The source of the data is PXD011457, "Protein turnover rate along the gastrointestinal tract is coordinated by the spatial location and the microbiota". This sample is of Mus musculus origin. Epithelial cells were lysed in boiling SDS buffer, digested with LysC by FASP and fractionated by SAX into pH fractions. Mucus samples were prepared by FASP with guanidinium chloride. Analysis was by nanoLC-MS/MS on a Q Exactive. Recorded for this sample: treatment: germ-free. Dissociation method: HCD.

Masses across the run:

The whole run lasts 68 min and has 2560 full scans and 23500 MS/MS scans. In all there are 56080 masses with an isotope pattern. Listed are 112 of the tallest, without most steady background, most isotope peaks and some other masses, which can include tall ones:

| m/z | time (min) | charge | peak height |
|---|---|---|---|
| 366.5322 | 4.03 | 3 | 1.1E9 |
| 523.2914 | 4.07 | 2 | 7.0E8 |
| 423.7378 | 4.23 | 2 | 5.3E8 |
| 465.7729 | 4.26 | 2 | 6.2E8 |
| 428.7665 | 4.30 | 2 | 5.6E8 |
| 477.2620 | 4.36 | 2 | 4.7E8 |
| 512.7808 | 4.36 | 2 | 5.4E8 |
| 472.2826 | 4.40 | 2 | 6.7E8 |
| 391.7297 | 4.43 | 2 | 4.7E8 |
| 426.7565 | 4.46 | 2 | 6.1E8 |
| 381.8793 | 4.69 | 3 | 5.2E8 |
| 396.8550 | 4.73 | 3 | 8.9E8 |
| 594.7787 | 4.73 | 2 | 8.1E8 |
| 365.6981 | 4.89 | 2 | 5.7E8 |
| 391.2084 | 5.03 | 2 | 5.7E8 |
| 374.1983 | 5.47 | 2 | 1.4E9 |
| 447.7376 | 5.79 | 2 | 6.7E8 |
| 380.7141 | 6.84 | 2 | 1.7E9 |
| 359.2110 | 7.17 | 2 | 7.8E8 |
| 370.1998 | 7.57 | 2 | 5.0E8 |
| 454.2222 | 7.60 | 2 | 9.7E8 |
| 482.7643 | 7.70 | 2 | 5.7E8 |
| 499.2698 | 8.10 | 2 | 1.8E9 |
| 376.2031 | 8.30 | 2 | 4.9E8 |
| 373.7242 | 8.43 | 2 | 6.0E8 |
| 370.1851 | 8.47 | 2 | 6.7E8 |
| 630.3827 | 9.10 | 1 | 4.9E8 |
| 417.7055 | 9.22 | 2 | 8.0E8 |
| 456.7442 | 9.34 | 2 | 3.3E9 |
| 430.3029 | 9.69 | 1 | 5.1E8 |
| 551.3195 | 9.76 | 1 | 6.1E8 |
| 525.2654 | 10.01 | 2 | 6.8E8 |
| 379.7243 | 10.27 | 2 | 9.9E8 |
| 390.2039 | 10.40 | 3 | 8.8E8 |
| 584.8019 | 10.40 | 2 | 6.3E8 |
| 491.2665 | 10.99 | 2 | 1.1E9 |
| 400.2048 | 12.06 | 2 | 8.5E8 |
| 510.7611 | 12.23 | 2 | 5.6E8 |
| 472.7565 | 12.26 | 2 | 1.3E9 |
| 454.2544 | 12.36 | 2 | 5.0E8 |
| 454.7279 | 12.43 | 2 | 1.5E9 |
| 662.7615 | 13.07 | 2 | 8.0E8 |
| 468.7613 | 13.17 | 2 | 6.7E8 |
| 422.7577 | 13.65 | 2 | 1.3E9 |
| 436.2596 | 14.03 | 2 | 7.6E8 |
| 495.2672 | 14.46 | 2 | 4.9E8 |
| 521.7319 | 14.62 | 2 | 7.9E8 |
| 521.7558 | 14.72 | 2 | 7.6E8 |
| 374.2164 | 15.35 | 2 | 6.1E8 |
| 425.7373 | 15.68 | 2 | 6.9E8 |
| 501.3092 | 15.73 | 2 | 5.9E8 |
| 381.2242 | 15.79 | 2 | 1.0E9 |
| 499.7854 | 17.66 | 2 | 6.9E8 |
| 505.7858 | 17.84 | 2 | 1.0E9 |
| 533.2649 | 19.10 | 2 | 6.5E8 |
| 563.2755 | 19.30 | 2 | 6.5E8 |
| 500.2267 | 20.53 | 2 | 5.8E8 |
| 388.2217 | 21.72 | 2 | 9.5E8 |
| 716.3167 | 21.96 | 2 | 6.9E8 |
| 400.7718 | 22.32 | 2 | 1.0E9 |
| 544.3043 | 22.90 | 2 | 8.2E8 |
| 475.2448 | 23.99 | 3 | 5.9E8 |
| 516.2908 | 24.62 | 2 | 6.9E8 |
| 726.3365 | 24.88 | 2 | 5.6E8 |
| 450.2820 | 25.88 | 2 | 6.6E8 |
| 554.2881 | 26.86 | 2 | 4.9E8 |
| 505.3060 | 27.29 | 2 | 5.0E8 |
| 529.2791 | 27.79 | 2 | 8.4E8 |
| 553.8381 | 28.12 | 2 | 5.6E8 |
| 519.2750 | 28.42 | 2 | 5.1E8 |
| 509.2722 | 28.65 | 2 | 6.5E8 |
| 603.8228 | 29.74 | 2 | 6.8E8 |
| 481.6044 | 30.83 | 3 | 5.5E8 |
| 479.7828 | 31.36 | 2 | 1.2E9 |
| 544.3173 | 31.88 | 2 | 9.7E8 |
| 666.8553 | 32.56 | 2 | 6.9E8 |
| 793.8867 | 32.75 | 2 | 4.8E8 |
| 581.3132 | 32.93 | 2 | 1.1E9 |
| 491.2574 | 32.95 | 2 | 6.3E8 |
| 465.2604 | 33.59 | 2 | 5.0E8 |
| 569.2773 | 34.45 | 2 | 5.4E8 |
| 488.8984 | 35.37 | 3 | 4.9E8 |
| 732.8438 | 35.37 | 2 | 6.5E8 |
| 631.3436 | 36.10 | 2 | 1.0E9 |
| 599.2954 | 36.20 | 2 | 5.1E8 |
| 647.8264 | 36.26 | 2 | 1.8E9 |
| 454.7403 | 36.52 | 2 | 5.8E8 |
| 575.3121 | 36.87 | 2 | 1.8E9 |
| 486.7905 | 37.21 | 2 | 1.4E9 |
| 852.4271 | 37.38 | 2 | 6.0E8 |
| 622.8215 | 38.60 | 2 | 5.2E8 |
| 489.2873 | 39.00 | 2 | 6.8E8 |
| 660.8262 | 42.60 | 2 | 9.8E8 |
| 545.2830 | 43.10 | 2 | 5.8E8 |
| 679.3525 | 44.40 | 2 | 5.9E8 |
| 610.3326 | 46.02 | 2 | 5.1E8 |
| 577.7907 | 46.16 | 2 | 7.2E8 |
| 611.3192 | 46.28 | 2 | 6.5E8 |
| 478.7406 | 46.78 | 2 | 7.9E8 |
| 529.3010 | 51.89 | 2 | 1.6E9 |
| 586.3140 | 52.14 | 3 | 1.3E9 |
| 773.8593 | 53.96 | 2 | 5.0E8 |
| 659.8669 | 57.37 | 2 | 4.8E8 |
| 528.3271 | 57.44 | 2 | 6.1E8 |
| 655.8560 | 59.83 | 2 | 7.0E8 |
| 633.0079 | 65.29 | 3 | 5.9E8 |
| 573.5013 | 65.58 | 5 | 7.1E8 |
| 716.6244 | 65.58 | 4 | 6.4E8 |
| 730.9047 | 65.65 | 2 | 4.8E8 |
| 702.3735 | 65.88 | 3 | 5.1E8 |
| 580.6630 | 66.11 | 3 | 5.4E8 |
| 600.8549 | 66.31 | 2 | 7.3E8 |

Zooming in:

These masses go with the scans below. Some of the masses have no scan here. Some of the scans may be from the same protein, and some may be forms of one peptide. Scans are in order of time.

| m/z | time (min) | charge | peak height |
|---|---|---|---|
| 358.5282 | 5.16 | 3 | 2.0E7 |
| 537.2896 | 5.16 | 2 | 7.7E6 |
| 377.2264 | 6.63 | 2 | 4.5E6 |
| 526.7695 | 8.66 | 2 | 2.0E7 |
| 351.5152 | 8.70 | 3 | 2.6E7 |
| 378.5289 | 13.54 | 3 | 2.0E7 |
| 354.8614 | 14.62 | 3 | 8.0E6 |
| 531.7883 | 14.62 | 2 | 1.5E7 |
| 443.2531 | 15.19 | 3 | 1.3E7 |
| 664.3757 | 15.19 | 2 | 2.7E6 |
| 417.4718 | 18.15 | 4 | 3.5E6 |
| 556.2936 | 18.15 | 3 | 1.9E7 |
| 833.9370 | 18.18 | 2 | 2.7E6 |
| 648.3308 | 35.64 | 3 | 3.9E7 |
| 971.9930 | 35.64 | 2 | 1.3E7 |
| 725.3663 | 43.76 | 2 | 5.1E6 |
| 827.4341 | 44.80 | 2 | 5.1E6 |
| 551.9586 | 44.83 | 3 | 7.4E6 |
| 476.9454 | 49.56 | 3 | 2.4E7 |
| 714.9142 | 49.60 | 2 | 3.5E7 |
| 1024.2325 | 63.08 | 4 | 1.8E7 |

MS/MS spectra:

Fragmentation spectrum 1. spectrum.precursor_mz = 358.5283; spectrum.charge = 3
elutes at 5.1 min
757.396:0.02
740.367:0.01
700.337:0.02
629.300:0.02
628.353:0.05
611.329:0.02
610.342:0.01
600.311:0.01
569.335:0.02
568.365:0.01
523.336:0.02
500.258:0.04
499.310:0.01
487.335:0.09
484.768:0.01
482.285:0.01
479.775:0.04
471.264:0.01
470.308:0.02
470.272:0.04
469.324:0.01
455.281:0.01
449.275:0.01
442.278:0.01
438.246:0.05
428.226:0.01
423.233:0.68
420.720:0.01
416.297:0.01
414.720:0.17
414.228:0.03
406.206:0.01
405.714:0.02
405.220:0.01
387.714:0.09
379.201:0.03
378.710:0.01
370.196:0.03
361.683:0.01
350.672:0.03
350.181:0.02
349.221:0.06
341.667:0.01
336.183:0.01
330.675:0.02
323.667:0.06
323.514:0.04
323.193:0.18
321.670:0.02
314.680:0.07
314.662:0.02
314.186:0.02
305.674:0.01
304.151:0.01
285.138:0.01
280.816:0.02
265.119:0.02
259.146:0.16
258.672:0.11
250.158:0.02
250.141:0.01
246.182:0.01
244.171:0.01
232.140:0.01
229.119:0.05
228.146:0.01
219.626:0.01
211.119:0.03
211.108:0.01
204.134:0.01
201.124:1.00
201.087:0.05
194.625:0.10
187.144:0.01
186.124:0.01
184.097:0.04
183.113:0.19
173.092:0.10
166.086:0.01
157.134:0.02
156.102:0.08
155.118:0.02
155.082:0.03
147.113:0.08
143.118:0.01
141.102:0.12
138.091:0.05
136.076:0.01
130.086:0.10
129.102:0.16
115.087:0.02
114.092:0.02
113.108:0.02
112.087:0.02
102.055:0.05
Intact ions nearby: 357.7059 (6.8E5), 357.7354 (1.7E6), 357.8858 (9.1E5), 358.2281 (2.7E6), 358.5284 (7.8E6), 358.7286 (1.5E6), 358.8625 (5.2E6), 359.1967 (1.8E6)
Candidate: DLAEERRGK (confident)
Peak labels: {"102.055": "E immonium", "112.087": "R-NH3 immonium", "129.102": "y1-H2O", "130.086": "y1-NH3", "147.113": "y1", "173.092": "int AE-CO", "186.124": "y2-H2O", "201.087": "int AE", "201.124": "a2", "204.134": "y2", "211.108": "b2-H2O", "229.119": "b2", "250.158": "y4-NH3^2+", "258.672": "y4^2+", "314.186": "y5-H2O^2+", "314.680": "y5-NH3^2+", "323.193": "y5^2+", "378.710": "y6-H2O^2+", "379.201": "y6-NH3^2+", "387.714": "y6^2+", "414.228": "y7-H2O^2+", "414.720": "y7-NH3^2+", "423.233": "y7^2+", "471.264": "y8-NH3^2+", "479.775": "y8^2+", "499.310": "y4-NH3", "628.353": "y5-NH3", "757.396": "y6-NH3"}

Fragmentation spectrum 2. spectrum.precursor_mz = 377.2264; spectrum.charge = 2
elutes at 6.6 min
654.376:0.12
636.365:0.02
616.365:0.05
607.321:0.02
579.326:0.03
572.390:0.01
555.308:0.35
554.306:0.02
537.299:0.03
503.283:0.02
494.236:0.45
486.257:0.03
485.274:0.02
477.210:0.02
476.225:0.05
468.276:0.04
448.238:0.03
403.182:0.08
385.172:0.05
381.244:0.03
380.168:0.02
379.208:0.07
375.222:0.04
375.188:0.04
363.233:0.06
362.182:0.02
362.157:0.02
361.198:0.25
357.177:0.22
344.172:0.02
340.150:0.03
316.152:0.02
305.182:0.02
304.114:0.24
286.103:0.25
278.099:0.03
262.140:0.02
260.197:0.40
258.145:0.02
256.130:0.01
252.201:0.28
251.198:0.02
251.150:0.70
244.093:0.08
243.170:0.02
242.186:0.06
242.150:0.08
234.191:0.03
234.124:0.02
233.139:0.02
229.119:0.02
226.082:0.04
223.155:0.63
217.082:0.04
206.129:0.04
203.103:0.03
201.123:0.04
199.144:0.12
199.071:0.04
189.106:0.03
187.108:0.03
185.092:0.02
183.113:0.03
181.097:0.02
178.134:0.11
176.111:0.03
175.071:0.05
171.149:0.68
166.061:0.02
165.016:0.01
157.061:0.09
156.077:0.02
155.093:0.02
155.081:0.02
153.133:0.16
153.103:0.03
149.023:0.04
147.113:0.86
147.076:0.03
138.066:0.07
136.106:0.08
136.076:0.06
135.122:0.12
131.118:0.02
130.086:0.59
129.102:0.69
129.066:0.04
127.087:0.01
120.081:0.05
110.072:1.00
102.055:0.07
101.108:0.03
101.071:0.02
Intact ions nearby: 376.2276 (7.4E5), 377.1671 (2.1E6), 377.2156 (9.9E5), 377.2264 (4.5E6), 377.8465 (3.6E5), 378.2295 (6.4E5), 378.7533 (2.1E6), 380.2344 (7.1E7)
Candidate: VVSSEVK[+6.0201] (confident)
Peak labels: {"102.055": "E immonium", "135.122": "y1-H2O", "136.106": "y1-NH3", "153.133": "y1", "171.149": "a2", "199.144": "b2", "234.191": "y2-H2O", "252.201": "y2", "363.233": "y3-H2O", "381.244": "y3", "468.276": "y4", "537.299": "y5-H2O", "555.308": "y5", "636.365": "y6-H2O", "654.376": "y6"}

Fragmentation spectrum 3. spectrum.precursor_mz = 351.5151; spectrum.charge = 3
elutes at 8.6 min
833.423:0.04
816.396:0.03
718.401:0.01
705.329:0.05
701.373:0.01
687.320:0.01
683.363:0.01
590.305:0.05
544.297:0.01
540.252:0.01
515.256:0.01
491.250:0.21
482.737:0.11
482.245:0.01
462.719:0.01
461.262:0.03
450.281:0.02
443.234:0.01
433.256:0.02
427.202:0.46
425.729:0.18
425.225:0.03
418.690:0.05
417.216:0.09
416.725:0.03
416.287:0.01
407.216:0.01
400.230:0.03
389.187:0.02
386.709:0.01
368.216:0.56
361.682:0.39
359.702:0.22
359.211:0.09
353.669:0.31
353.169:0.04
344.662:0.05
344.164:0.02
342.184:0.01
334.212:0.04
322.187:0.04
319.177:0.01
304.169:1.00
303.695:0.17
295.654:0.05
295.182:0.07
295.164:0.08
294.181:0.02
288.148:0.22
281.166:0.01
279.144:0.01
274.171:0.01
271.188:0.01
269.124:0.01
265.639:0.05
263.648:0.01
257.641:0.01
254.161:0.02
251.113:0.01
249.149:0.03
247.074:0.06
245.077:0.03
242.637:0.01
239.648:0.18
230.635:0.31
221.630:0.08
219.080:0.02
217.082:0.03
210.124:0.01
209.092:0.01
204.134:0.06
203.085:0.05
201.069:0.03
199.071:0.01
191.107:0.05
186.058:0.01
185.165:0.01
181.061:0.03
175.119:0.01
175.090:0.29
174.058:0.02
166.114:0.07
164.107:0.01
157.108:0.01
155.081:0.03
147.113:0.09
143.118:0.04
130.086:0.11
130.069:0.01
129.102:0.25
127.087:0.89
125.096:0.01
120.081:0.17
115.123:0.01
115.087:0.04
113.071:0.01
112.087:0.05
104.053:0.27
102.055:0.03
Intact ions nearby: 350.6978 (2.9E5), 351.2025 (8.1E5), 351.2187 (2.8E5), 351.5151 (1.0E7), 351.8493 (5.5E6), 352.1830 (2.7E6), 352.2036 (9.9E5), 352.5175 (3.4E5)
Candidate: AMDERRFK (confident)
Peak labels: {"102.055": "E immonium", "104.053": "M immonium", "112.087": "R-NH3 immonium", "120.081": "F immonium", "129.102": "y1-H2O", "130.086": "y1-NH3", "147.113": "y1", "175.090": "a2", "203.085": "b2", "294.181": "y2", "295.182": "y4-NH3^2+", "303.695": "y4^2+", "359.211": "y5-H2O^2+", "359.702": "y5-NH3^2+", "368.216": "y5^2+", "416.725": "y6-H2O^2+", "417.216": "y6-NH3^2+", "425.729": "y6^2+", "433.256": "y3-NH3", "450.281": "y3", "482.245": "y7-H2O^2+", "482.737": "y7-NH3^2+", "491.250": "y7^2+", "718.401": "y5-NH3", "833.423": "y6-NH3"}

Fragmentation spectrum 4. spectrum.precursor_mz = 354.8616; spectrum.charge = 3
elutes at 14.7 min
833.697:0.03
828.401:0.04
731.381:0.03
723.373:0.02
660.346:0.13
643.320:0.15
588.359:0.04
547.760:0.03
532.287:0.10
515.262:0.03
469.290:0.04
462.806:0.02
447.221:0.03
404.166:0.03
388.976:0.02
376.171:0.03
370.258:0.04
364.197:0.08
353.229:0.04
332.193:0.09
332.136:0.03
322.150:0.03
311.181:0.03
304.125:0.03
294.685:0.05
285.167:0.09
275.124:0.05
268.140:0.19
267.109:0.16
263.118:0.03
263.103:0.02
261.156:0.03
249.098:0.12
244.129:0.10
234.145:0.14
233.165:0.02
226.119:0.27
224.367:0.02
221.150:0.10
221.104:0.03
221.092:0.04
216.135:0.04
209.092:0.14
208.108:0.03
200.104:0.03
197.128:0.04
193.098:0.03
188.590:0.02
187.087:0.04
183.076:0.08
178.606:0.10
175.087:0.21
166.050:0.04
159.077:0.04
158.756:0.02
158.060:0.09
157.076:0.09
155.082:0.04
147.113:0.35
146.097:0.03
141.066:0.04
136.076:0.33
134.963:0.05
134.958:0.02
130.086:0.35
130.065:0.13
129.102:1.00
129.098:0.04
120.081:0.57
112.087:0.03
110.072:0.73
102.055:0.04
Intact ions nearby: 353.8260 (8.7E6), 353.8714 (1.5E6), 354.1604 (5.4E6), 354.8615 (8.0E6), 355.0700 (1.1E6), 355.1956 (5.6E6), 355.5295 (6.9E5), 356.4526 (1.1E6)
Candidate: AQRLFDANK (confident)
Peak labels: {"112.087": "R-NH3 immonium", "120.081": "F immonium", "129.102": "y1-H2O", "130.086": "y1-NH3", "147.113": "y1", "178.606": "b3^2+", "183.076": "b2-NH3", "200.104": "b2", "244.129": "y2-NH3", "261.156": "y2", "332.193": "y3", "447.221": "y4", "469.290": "b4", "532.287": "int RLFD", "731.381": "b6"}

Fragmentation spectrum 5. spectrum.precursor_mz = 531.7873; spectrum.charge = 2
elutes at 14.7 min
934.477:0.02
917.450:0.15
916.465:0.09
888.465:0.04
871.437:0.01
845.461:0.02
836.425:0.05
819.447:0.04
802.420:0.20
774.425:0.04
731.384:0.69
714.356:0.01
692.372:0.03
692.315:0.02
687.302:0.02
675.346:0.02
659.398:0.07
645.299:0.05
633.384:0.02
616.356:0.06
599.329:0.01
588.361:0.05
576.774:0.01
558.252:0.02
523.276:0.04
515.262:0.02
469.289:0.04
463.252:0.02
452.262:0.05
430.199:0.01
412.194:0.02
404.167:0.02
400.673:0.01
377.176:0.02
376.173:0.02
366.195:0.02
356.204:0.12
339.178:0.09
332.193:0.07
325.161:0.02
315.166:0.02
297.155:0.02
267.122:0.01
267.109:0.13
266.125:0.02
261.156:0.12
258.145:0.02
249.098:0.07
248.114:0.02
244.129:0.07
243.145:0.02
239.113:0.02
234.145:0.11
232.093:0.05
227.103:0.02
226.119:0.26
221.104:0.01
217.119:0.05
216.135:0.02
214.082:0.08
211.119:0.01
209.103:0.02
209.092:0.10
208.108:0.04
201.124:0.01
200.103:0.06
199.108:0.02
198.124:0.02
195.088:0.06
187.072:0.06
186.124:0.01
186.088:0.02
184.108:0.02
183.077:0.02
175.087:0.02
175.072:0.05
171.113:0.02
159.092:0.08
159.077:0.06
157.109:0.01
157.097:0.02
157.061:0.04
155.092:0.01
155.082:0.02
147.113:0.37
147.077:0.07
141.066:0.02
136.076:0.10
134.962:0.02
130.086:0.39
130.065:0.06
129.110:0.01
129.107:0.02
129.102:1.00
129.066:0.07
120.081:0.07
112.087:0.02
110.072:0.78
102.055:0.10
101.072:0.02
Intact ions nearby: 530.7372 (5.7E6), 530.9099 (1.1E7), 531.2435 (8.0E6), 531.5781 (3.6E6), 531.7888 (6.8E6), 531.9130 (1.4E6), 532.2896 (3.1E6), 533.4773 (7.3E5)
Same neutral mass as scan 4, at another charge and at about the same time. Recurring here: that scan's b2, b4, b6, y1, y2 and y3.
Candidate: AQRLFDANK (confident)
Peak labels: {"101.072": "Q immonium", "112.087": "R-NH3 immonium", "120.081": "F immonium", "129.102": "y1-H2O", "130.086": "y1-NH3", "147.113": "y1", "183.077": "b2-NH3", "200.103": "b2", "243.145": "y2-H2O", "244.129": "y2-NH3", "261.156": "y2", "315.166": "y3-NH3", "332.193": "y3", "339.178": "b3-NH3", "356.204": "b3", "366.195": "b6^2+", "452.262": "b4-NH3", "469.289": "b4", "523.276": "p-NH3^2+", "588.361": "a5", "599.329": "b5-NH3", "616.356": "b5", "714.356": "b6-NH3", "731.384": "b6", "774.425": "a7", "802.420": "b7", "845.461": "y7-H2O", "888.465": "a8", "916.465": "b8"}

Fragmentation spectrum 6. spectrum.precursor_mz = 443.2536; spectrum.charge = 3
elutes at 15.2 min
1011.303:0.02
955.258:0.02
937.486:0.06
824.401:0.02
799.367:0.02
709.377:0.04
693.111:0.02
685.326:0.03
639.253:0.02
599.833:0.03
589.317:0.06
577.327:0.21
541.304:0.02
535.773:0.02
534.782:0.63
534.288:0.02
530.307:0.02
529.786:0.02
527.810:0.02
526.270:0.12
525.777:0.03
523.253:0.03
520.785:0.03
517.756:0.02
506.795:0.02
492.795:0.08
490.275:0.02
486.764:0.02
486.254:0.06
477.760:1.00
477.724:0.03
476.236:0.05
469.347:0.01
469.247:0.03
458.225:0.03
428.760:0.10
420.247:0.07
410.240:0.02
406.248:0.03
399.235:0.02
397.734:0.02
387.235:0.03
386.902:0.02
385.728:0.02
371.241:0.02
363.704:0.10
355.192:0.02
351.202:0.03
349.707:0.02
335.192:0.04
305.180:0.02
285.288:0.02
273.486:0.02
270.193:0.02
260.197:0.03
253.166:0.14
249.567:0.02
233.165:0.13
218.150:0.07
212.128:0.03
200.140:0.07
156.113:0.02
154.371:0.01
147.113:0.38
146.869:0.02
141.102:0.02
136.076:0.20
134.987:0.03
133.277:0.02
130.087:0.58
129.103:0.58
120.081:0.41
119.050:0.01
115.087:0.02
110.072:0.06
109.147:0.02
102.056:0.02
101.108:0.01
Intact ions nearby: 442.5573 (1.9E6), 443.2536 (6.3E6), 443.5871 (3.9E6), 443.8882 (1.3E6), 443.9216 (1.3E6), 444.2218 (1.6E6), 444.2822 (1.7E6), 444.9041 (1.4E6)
Candidate: IRENRGLDNLK (confident)
Peak labels: {"101.108": "K immonium", "102.056": "E immonium", "129.103": "y1-H2O", "130.087": "y1-NH3", "147.113": "y1", "253.166": "b2-NH3", "260.197": "y2", "270.193": "b2", "335.192": "b5^2+", "355.192": "b6-NH3^2+", "363.704": "b6^2+", "371.241": "a3", "399.235": "b3", "420.247": "b7^2+", "469.247": "b8-NH3^2+", "477.760": "b8^2+", "525.777": "b9-H2O^2+", "526.270": "b9-NH3^2+", "529.786": "y9^2+", "534.782": "b9^2+", "709.377": "b6-NH3", "937.486": "b8-NH3"}

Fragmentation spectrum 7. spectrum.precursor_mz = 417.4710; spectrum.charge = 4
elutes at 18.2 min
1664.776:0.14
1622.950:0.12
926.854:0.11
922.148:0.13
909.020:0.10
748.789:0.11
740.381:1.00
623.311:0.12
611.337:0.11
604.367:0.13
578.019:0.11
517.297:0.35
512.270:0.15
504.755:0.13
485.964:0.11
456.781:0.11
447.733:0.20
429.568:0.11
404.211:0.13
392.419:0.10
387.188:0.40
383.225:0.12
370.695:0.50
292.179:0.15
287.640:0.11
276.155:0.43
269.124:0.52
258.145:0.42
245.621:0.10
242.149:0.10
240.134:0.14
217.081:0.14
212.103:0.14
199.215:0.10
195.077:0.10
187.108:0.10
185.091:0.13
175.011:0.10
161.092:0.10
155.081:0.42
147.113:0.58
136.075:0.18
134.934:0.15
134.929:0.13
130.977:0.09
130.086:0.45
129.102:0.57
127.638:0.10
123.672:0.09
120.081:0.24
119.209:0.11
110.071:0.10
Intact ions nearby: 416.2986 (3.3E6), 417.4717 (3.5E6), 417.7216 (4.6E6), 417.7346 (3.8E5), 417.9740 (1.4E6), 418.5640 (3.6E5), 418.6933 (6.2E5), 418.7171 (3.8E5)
Candidate: FARHVEPGNAAIQEK (confident)
Peak labels: {"110.071": "H immonium", "120.081": "F immonium", "129.102": "y1-H2O", "130.086": "y1-NH3", "147.113": "y1", "155.081": "int PG", "242.149": "int IQ", "258.145": "y2-H2O", "269.124": "int PGN", "276.155": "y2", "370.695": "b6^2+", "387.188": "y3-NH3", "404.211": "y3", "447.733": "b8^2+", "504.755": "b9^2+", "512.270": "b4", "517.297": "y4", "611.337": "b5", "740.381": "b6"}

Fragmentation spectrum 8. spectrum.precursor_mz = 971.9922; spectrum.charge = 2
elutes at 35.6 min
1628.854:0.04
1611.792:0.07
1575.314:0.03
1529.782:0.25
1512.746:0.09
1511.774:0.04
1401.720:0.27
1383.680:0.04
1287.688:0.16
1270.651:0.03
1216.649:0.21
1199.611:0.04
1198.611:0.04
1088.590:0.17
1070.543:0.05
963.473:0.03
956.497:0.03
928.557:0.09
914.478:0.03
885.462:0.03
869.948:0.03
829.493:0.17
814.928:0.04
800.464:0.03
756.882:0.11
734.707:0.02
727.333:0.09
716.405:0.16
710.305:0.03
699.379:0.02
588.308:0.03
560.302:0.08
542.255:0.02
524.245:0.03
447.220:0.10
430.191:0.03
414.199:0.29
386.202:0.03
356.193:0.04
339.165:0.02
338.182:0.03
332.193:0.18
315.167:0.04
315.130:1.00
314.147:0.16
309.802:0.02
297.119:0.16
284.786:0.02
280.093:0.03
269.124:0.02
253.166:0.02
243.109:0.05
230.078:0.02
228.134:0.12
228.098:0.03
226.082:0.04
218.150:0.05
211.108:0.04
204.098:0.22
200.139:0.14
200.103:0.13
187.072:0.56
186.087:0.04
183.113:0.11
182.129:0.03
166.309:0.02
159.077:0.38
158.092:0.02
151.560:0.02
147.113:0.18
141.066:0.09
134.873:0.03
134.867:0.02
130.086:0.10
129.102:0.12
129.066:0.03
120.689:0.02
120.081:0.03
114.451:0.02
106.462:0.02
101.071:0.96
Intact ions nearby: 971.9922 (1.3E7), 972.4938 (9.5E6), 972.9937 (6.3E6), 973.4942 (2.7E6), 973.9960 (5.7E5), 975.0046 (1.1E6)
Candidate: DAQVQNAQC[+57.0215]VLRIDNAK (confident)
Peak labels: {"101.071": "Q immonium", "129.102": "y1-H2O", "130.086": "y1-NH3", "147.113": "y1", "158.092": "int NA-CO", "159.077": "a2", "186.087": "int NA", "187.072": "b2", "200.103": "int AQ", "200.139": "y2-H2O", "218.150": "y2", "228.134": "int QV", "230.078": "int DN", "243.109": "int QN", "297.119": "b3-H2O", "314.147": "int QNA", "315.130": "b3", "315.167": "y3-NH3", "332.193": "y3", "356.193": "int QVQ", "386.202": "a4", "414.199": "b4", "430.191": "y4-NH3", "447.220": "y4", "524.245": "b5-H2O", "542.255": "b5", "560.302": "y5", "699.379": "y6-NH3", "710.305": "b7-NH3", "716.405": "y6", "727.333": "b7", "756.882": "y13-NH3^2+", "814.928": "y14^2+", "829.493": "y7", "869.948": "y15-H2O^2+", "914.478": "y16^2+", "928.557": "y8", "963.473": "p-NH3^2+", "1088.590": "y9", "1199.611": "y10-NH3", "1216.649": "y10", "1270.651": "y11-NH3", "1287.688": "y11", "1383.680": "b12", "1401.720": "y12", "1511.774": "y13-H2O", "1512.746": "y13-NH3", "1529.782": "y13", "1611.792": "b14", "1628.854": "y14"}

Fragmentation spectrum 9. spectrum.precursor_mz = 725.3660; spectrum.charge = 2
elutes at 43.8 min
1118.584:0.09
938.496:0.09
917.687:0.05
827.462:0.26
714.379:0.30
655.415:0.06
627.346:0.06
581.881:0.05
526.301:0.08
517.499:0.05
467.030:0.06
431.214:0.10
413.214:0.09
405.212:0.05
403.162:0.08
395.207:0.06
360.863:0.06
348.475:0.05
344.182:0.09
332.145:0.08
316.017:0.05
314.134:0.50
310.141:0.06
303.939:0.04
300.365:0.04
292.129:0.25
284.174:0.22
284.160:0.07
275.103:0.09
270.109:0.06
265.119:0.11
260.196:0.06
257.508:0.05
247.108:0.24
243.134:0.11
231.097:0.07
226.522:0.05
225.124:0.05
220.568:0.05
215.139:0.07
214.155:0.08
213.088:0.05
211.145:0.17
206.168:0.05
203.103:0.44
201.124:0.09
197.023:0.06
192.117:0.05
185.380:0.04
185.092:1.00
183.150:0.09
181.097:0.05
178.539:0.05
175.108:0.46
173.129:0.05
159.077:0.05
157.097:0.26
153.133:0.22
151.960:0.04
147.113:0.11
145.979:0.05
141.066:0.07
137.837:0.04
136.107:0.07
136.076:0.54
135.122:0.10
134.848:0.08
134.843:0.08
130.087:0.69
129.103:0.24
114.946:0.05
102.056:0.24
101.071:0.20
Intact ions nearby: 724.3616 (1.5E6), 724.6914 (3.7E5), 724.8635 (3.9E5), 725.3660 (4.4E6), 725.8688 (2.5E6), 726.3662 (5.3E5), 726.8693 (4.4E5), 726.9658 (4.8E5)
Candidate: TTEYQLSTLEMK[+6.0201] (confident)
Peak labels: {"101.071": "Q immonium", "102.056": "E immonium", "135.122": "y1-H2O", "136.076": "Y immonium", "136.107": "y1-NH3", "153.133": "y1", "173.129": "int LS-CO", "175.108": "a2", "185.092": "b2-H2O", "201.124": "int LS", "203.103": "b2", "213.088": "int TE-H2O", "215.139": "int TL", "225.124": "int LE-H2O", "231.097": "int TE", "243.134": "int LE", "284.174": "y2", "292.129": "int YQ", "314.134": "b3-H2O", "332.145": "b3", "344.182": "int TLE", "395.207": "y3-H2O", "405.212": "int YQL", "413.214": "y3", "431.214": "int STLE", "526.301": "y4", "627.346": "y5", "714.379": "y6", "827.462": "y7", "938.496": "y8-NH3", "1118.584": "y9"}

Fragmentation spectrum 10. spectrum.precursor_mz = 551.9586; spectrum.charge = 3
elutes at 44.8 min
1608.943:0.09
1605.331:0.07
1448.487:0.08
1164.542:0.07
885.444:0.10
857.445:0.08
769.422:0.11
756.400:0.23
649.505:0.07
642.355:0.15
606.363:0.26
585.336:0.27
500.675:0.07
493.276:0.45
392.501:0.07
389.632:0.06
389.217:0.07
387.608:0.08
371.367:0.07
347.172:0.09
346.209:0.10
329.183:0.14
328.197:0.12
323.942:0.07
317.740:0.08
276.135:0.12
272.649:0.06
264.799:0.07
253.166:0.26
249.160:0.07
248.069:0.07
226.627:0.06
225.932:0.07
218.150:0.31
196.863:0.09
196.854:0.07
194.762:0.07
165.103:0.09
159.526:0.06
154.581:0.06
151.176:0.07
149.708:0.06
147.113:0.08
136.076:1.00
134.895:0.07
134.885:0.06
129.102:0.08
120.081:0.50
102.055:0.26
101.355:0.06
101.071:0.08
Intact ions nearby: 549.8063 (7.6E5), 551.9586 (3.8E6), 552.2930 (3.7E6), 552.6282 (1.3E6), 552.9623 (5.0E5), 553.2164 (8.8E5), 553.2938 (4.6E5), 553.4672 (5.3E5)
Candidate: LRLSDGNEYLFQAK (confident)
Peak labels: {"101.071": "Q immonium", "102.055": "E immonium", "120.081": "F immonium", "129.102": "y1-H2O", "136.076": "Y immonium", "147.113": "y1", "218.150": "y2", "253.166": "b2-NH3", "276.135": "int FQ", "328.197": "y3-H2O", "329.183": "y3-NH3", "346.209": "y3", "347.172": "int FQA", "389.217": "int LFQ", "493.276": "y4", "585.336": "b5", "606.363": "y5", "642.355": "b6", "756.400": "b7", "769.422": "y6", "857.445": "a8", "885.444": "b8"}

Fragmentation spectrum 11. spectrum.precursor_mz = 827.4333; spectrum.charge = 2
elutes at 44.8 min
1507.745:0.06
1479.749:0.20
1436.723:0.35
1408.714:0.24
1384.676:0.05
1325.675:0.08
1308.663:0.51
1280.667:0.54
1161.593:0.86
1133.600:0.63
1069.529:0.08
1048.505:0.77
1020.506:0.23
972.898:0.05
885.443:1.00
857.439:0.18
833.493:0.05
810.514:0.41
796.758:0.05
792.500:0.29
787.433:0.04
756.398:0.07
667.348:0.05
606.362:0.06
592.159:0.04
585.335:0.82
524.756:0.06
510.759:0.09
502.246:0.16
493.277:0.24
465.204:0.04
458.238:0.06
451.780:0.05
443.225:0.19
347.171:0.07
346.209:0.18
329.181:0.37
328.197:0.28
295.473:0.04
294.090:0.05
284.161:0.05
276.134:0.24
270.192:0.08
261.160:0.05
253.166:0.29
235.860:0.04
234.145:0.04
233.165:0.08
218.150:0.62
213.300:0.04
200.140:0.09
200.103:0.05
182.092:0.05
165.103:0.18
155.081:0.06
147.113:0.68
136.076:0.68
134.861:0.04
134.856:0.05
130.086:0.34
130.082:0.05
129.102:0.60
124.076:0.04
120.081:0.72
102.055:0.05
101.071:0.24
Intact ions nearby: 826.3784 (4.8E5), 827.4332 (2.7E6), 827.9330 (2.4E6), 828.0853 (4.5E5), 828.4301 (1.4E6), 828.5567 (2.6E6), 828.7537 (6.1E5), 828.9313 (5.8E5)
Same neutral mass as scan 10, at another charge and at about the same time. The peaks in common include scan 10's b5, b7, b8, y1, y2, y3, y4 and y5.
Candidate: LRLSDGNEYLFQAK (confident)
Peak labels: {"101.071": "Q immonium", "102.055": "E immonium", "120.081": "F immonium", "129.102": "y1-H2O", "130.086": "y1-NH3", "136.076": "Y immonium", "147.113": "y1", "200.103": "int QA", "200.140": "y2-H2O", "218.150": "y2", "233.165": "int LF-CO", "253.166": "b2-NH3", "261.160": "int LF", "270.192": "b2", "276.134": "int FQ", "328.197": "y3-H2O", "329.181": "y3-NH3", "346.209": "y3", "347.171": "int FQA", "443.225": "b8^2+", "493.277": "y4", "524.756": "b9^2+", "585.335": "b5", "606.362": "y5", "756.398": "b7", "885.443": "b8", "1020.506": "a9", "1048.505": "b9", "1069.529": "y9", "1133.600": "a10", "1161.593": "b10", "1280.667": "a11", "1308.663": "b11", "1384.676": "y12", "1408.714": "a12", "1436.723": "b12", "1507.745": "b13"}

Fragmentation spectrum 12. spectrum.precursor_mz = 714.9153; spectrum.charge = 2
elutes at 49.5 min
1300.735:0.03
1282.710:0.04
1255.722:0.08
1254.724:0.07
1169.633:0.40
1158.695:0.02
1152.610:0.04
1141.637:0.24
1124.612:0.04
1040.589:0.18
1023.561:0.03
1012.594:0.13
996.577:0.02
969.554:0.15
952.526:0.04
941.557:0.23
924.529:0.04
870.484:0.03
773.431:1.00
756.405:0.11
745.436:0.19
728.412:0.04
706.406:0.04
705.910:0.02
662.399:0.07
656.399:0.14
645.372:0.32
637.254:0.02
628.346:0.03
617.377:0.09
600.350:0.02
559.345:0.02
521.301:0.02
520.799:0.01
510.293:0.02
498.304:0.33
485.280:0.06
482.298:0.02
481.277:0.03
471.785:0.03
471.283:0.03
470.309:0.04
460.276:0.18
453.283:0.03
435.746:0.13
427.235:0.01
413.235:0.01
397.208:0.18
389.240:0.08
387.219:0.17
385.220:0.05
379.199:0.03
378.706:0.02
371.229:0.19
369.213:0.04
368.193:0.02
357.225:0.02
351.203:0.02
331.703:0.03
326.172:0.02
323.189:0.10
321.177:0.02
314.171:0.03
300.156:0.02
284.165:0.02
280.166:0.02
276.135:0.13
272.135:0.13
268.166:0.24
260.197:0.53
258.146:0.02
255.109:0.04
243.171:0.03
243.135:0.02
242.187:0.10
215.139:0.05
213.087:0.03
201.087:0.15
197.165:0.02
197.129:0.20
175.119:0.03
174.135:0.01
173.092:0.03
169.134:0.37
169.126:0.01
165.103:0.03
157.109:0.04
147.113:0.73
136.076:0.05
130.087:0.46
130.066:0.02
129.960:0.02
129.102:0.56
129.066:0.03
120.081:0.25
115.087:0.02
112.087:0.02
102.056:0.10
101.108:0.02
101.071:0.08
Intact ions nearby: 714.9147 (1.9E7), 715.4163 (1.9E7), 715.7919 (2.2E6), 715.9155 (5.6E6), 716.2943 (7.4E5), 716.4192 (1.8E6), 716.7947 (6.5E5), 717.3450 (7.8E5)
Candidate: RDLLFQPVAELK (confident)
Peak labels: {"101.071": "Q immonium", "101.108": "K immonium", "102.056": "E immonium", "112.087": "R-NH3 immonium", "120.081": "F immonium", "129.102": "y1-H2O", "130.087": "y1-NH3", "147.113": "y1", "169.134": "int PV-CO", "173.092": "int AE-CO", "197.129": "int PV", "201.087": "int AE", "215.139": "int EL-CO", "242.187": "y2-H2O", "243.135": "int EL", "243.171": "y2-NH3", "255.109": "b2-NH3", "260.197": "y2", "268.166": "int PVA", "272.135": "b2", "276.135": "int FQ", "300.156": "int VAE", "314.171": "int AEL", "357.225": "a3", "368.193": "b3-NH3", "371.229": "y3-H2O", "378.706": "b6-NH3^2+", "385.220": "b3", "387.219": "b6^2+", "389.240": "y3", "397.208": "int PVAE", "427.235": "b7-NH3^2+", "435.746": "b7^2+", "460.276": "y4", "470.309": "a4", "481.277": "b4-NH3", "485.280": "b8^2+", "498.304": "b4", "510.293": "int PVAEL", "520.799": "b9^2+", "559.345": "y5", "617.377": "a5", "628.346": "b5-NH3", "645.372": "b5", "656.399": "y6", "705.910": "p-H2O^2+", "706.406": "p-NH3^2+", "745.436": "a6", "756.405": "b6-NH3", "773.431": "b6", "870.484": "b7", "941.557": "a8", "952.526": "b8-NH3", "969.554": "b8", "1012.594": "a9", "1023.561": "b9-NH3", "1040.589": "b9", "1141.637": "a10", "1152.610": "b10-NH3", "1169.633": "b10", "1254.724": "a11", "1255.722": "a11 isotope", "1282.710": "b11"}

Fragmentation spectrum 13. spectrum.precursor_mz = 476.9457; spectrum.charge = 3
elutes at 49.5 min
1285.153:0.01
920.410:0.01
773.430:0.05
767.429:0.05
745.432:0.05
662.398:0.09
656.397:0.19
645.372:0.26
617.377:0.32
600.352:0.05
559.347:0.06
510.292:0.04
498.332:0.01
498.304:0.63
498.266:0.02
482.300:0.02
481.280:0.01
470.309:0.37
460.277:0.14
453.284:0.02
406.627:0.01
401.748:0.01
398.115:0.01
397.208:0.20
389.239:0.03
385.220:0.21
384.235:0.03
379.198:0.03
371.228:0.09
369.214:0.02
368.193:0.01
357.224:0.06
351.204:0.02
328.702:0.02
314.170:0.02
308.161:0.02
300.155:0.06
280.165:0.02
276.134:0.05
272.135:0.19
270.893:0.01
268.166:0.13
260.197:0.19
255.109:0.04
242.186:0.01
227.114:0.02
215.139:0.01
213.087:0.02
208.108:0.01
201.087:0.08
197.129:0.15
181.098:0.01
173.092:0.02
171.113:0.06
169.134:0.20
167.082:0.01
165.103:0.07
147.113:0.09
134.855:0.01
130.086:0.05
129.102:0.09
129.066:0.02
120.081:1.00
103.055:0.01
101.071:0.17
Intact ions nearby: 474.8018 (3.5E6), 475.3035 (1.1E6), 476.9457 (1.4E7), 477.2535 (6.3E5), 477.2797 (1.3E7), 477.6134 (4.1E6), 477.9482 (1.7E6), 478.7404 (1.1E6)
Same neutral mass as scan 12, at another charge and at about the same time. The peaks in common include that scan's b5, b6, y1, y2, y3, y4, y5 and y6.
Candidate: RDLLFQPVAELK (confident)
Peak labels: {"101.071": "Q immonium", "120.081": "F immonium", "129.102": "y1-H2O", "130.086": "y1-NH3", "147.113": "y1", "169.134": "int PV-CO", "171.113": "int VA", "173.092": "int AE-CO", "197.129": "int PV", "201.087": "int AE", "242.186": "y2-H2O", "255.109": "b2-NH3", "260.197": "y2", "268.166": "int PVA", "272.135": "b2", "276.134": "int FQ", "300.155": "int VAE", "314.170": "int AEL", "328.702": "y6^2+", "357.224": "a3", "368.193": "b3-NH3", "371.228": "y3-H2O", "385.220": "b3", "389.239": "y3", "397.208": "int PVAE", "460.277": "y4", "470.309": "a4", "481.280": "b4-NH3", "498.304": "b4", "510.292": "int PVAEL", "559.347": "y5", "617.377": "a5", "645.372": "b5", "656.397": "y6", "745.432": "a6", "767.429": "y7-NH3", "773.430": "b6"}

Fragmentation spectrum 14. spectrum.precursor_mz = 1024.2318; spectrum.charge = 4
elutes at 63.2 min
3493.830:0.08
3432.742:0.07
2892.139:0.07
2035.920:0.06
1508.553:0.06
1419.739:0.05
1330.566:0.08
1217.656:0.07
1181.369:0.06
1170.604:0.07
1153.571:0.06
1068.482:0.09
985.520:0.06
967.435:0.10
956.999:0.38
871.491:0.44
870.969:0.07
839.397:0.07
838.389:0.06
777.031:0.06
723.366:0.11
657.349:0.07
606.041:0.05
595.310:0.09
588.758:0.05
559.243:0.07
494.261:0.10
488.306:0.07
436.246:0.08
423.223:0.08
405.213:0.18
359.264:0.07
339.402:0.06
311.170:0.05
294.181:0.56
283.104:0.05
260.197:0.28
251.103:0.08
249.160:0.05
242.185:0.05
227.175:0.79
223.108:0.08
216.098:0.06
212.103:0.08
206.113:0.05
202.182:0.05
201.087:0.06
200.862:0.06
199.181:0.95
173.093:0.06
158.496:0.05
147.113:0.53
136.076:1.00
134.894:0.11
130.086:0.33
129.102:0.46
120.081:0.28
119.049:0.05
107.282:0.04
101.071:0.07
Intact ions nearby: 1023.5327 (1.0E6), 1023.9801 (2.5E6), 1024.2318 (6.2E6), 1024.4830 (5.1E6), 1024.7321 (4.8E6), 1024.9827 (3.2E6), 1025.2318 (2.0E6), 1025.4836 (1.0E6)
Candidate: no peptide assigned

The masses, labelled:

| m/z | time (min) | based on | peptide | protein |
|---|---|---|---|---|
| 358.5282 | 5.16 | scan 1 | DLAEERRGK | Sptbn1 |
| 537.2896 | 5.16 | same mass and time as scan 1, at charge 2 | DLAEERRGK | Sptbn1 |
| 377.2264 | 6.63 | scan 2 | VVSSEVK[+6.0201] | Krt20 (or a close relative) |
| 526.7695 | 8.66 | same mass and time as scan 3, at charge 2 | AMDERRFK | Pfkp |
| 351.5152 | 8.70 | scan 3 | AMDERRFK | Pfkp |
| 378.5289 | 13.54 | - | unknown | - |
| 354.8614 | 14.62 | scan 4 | AQRLFDANK | Sptbn1 |
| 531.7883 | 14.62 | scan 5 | AQRLFDANK | Sptbn1 |
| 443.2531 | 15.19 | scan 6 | IRENRGLDNLK | Hk2 |
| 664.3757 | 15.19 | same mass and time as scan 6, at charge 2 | IRENRGLDNLK | Hk2 |
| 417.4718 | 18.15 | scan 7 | FARHVEPGNAAIQEK | Hagh |
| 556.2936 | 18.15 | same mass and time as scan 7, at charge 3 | FARHVEPGNAAIQEK | Hagh |
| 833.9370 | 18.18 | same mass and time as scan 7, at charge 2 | FARHVEPGNAAIQEK | Hagh |
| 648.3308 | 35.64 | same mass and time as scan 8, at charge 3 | DAQVQNAQC[+57.0215]VLRIDNAK | Krt20 (or a close relative) |
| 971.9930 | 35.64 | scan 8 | DAQVQNAQC[+57.0215]VLRIDNAK | Krt20 (or a close relative) |
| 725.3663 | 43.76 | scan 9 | TTEYQLSTLEMK[+6.0201] | Krt20 (or a close relative) |
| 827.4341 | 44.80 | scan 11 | LRLSDGNEYLFQAK | Sptbn1 |
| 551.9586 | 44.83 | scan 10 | LRLSDGNEYLFQAK | Sptbn1 |
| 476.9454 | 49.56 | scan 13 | RDLLFQPVAELK | Pfkp |
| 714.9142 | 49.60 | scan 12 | RDLLFQPVAELK | Pfkp |
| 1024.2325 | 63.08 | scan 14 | unknown | - |

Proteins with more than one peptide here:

- Scans 1, 4, 5, 10 and 11: 3 peptides of Spectrin beta chain, non-erythrocytic 1 (Sptbn1, Q62261). These scans cover residues 1373-1381, 1685-1693 and 2276-2289 of its 2363 residues.
- Scans 2, 8 and 9: 3 peptides of Keratin, type I cytoskeletal 20 (Krt20, Q9D312). These scans cover residues 140-156, 388-399 and 419-425 of its 431 residues.
- Scans 3, 12 and 13: 2 peptides of ATP-dependent 6-phosphofructokinase, platelet type (Pfkp, Q9WUA3). These scans cover residues 369-376 and 724-735 of its 784 residues.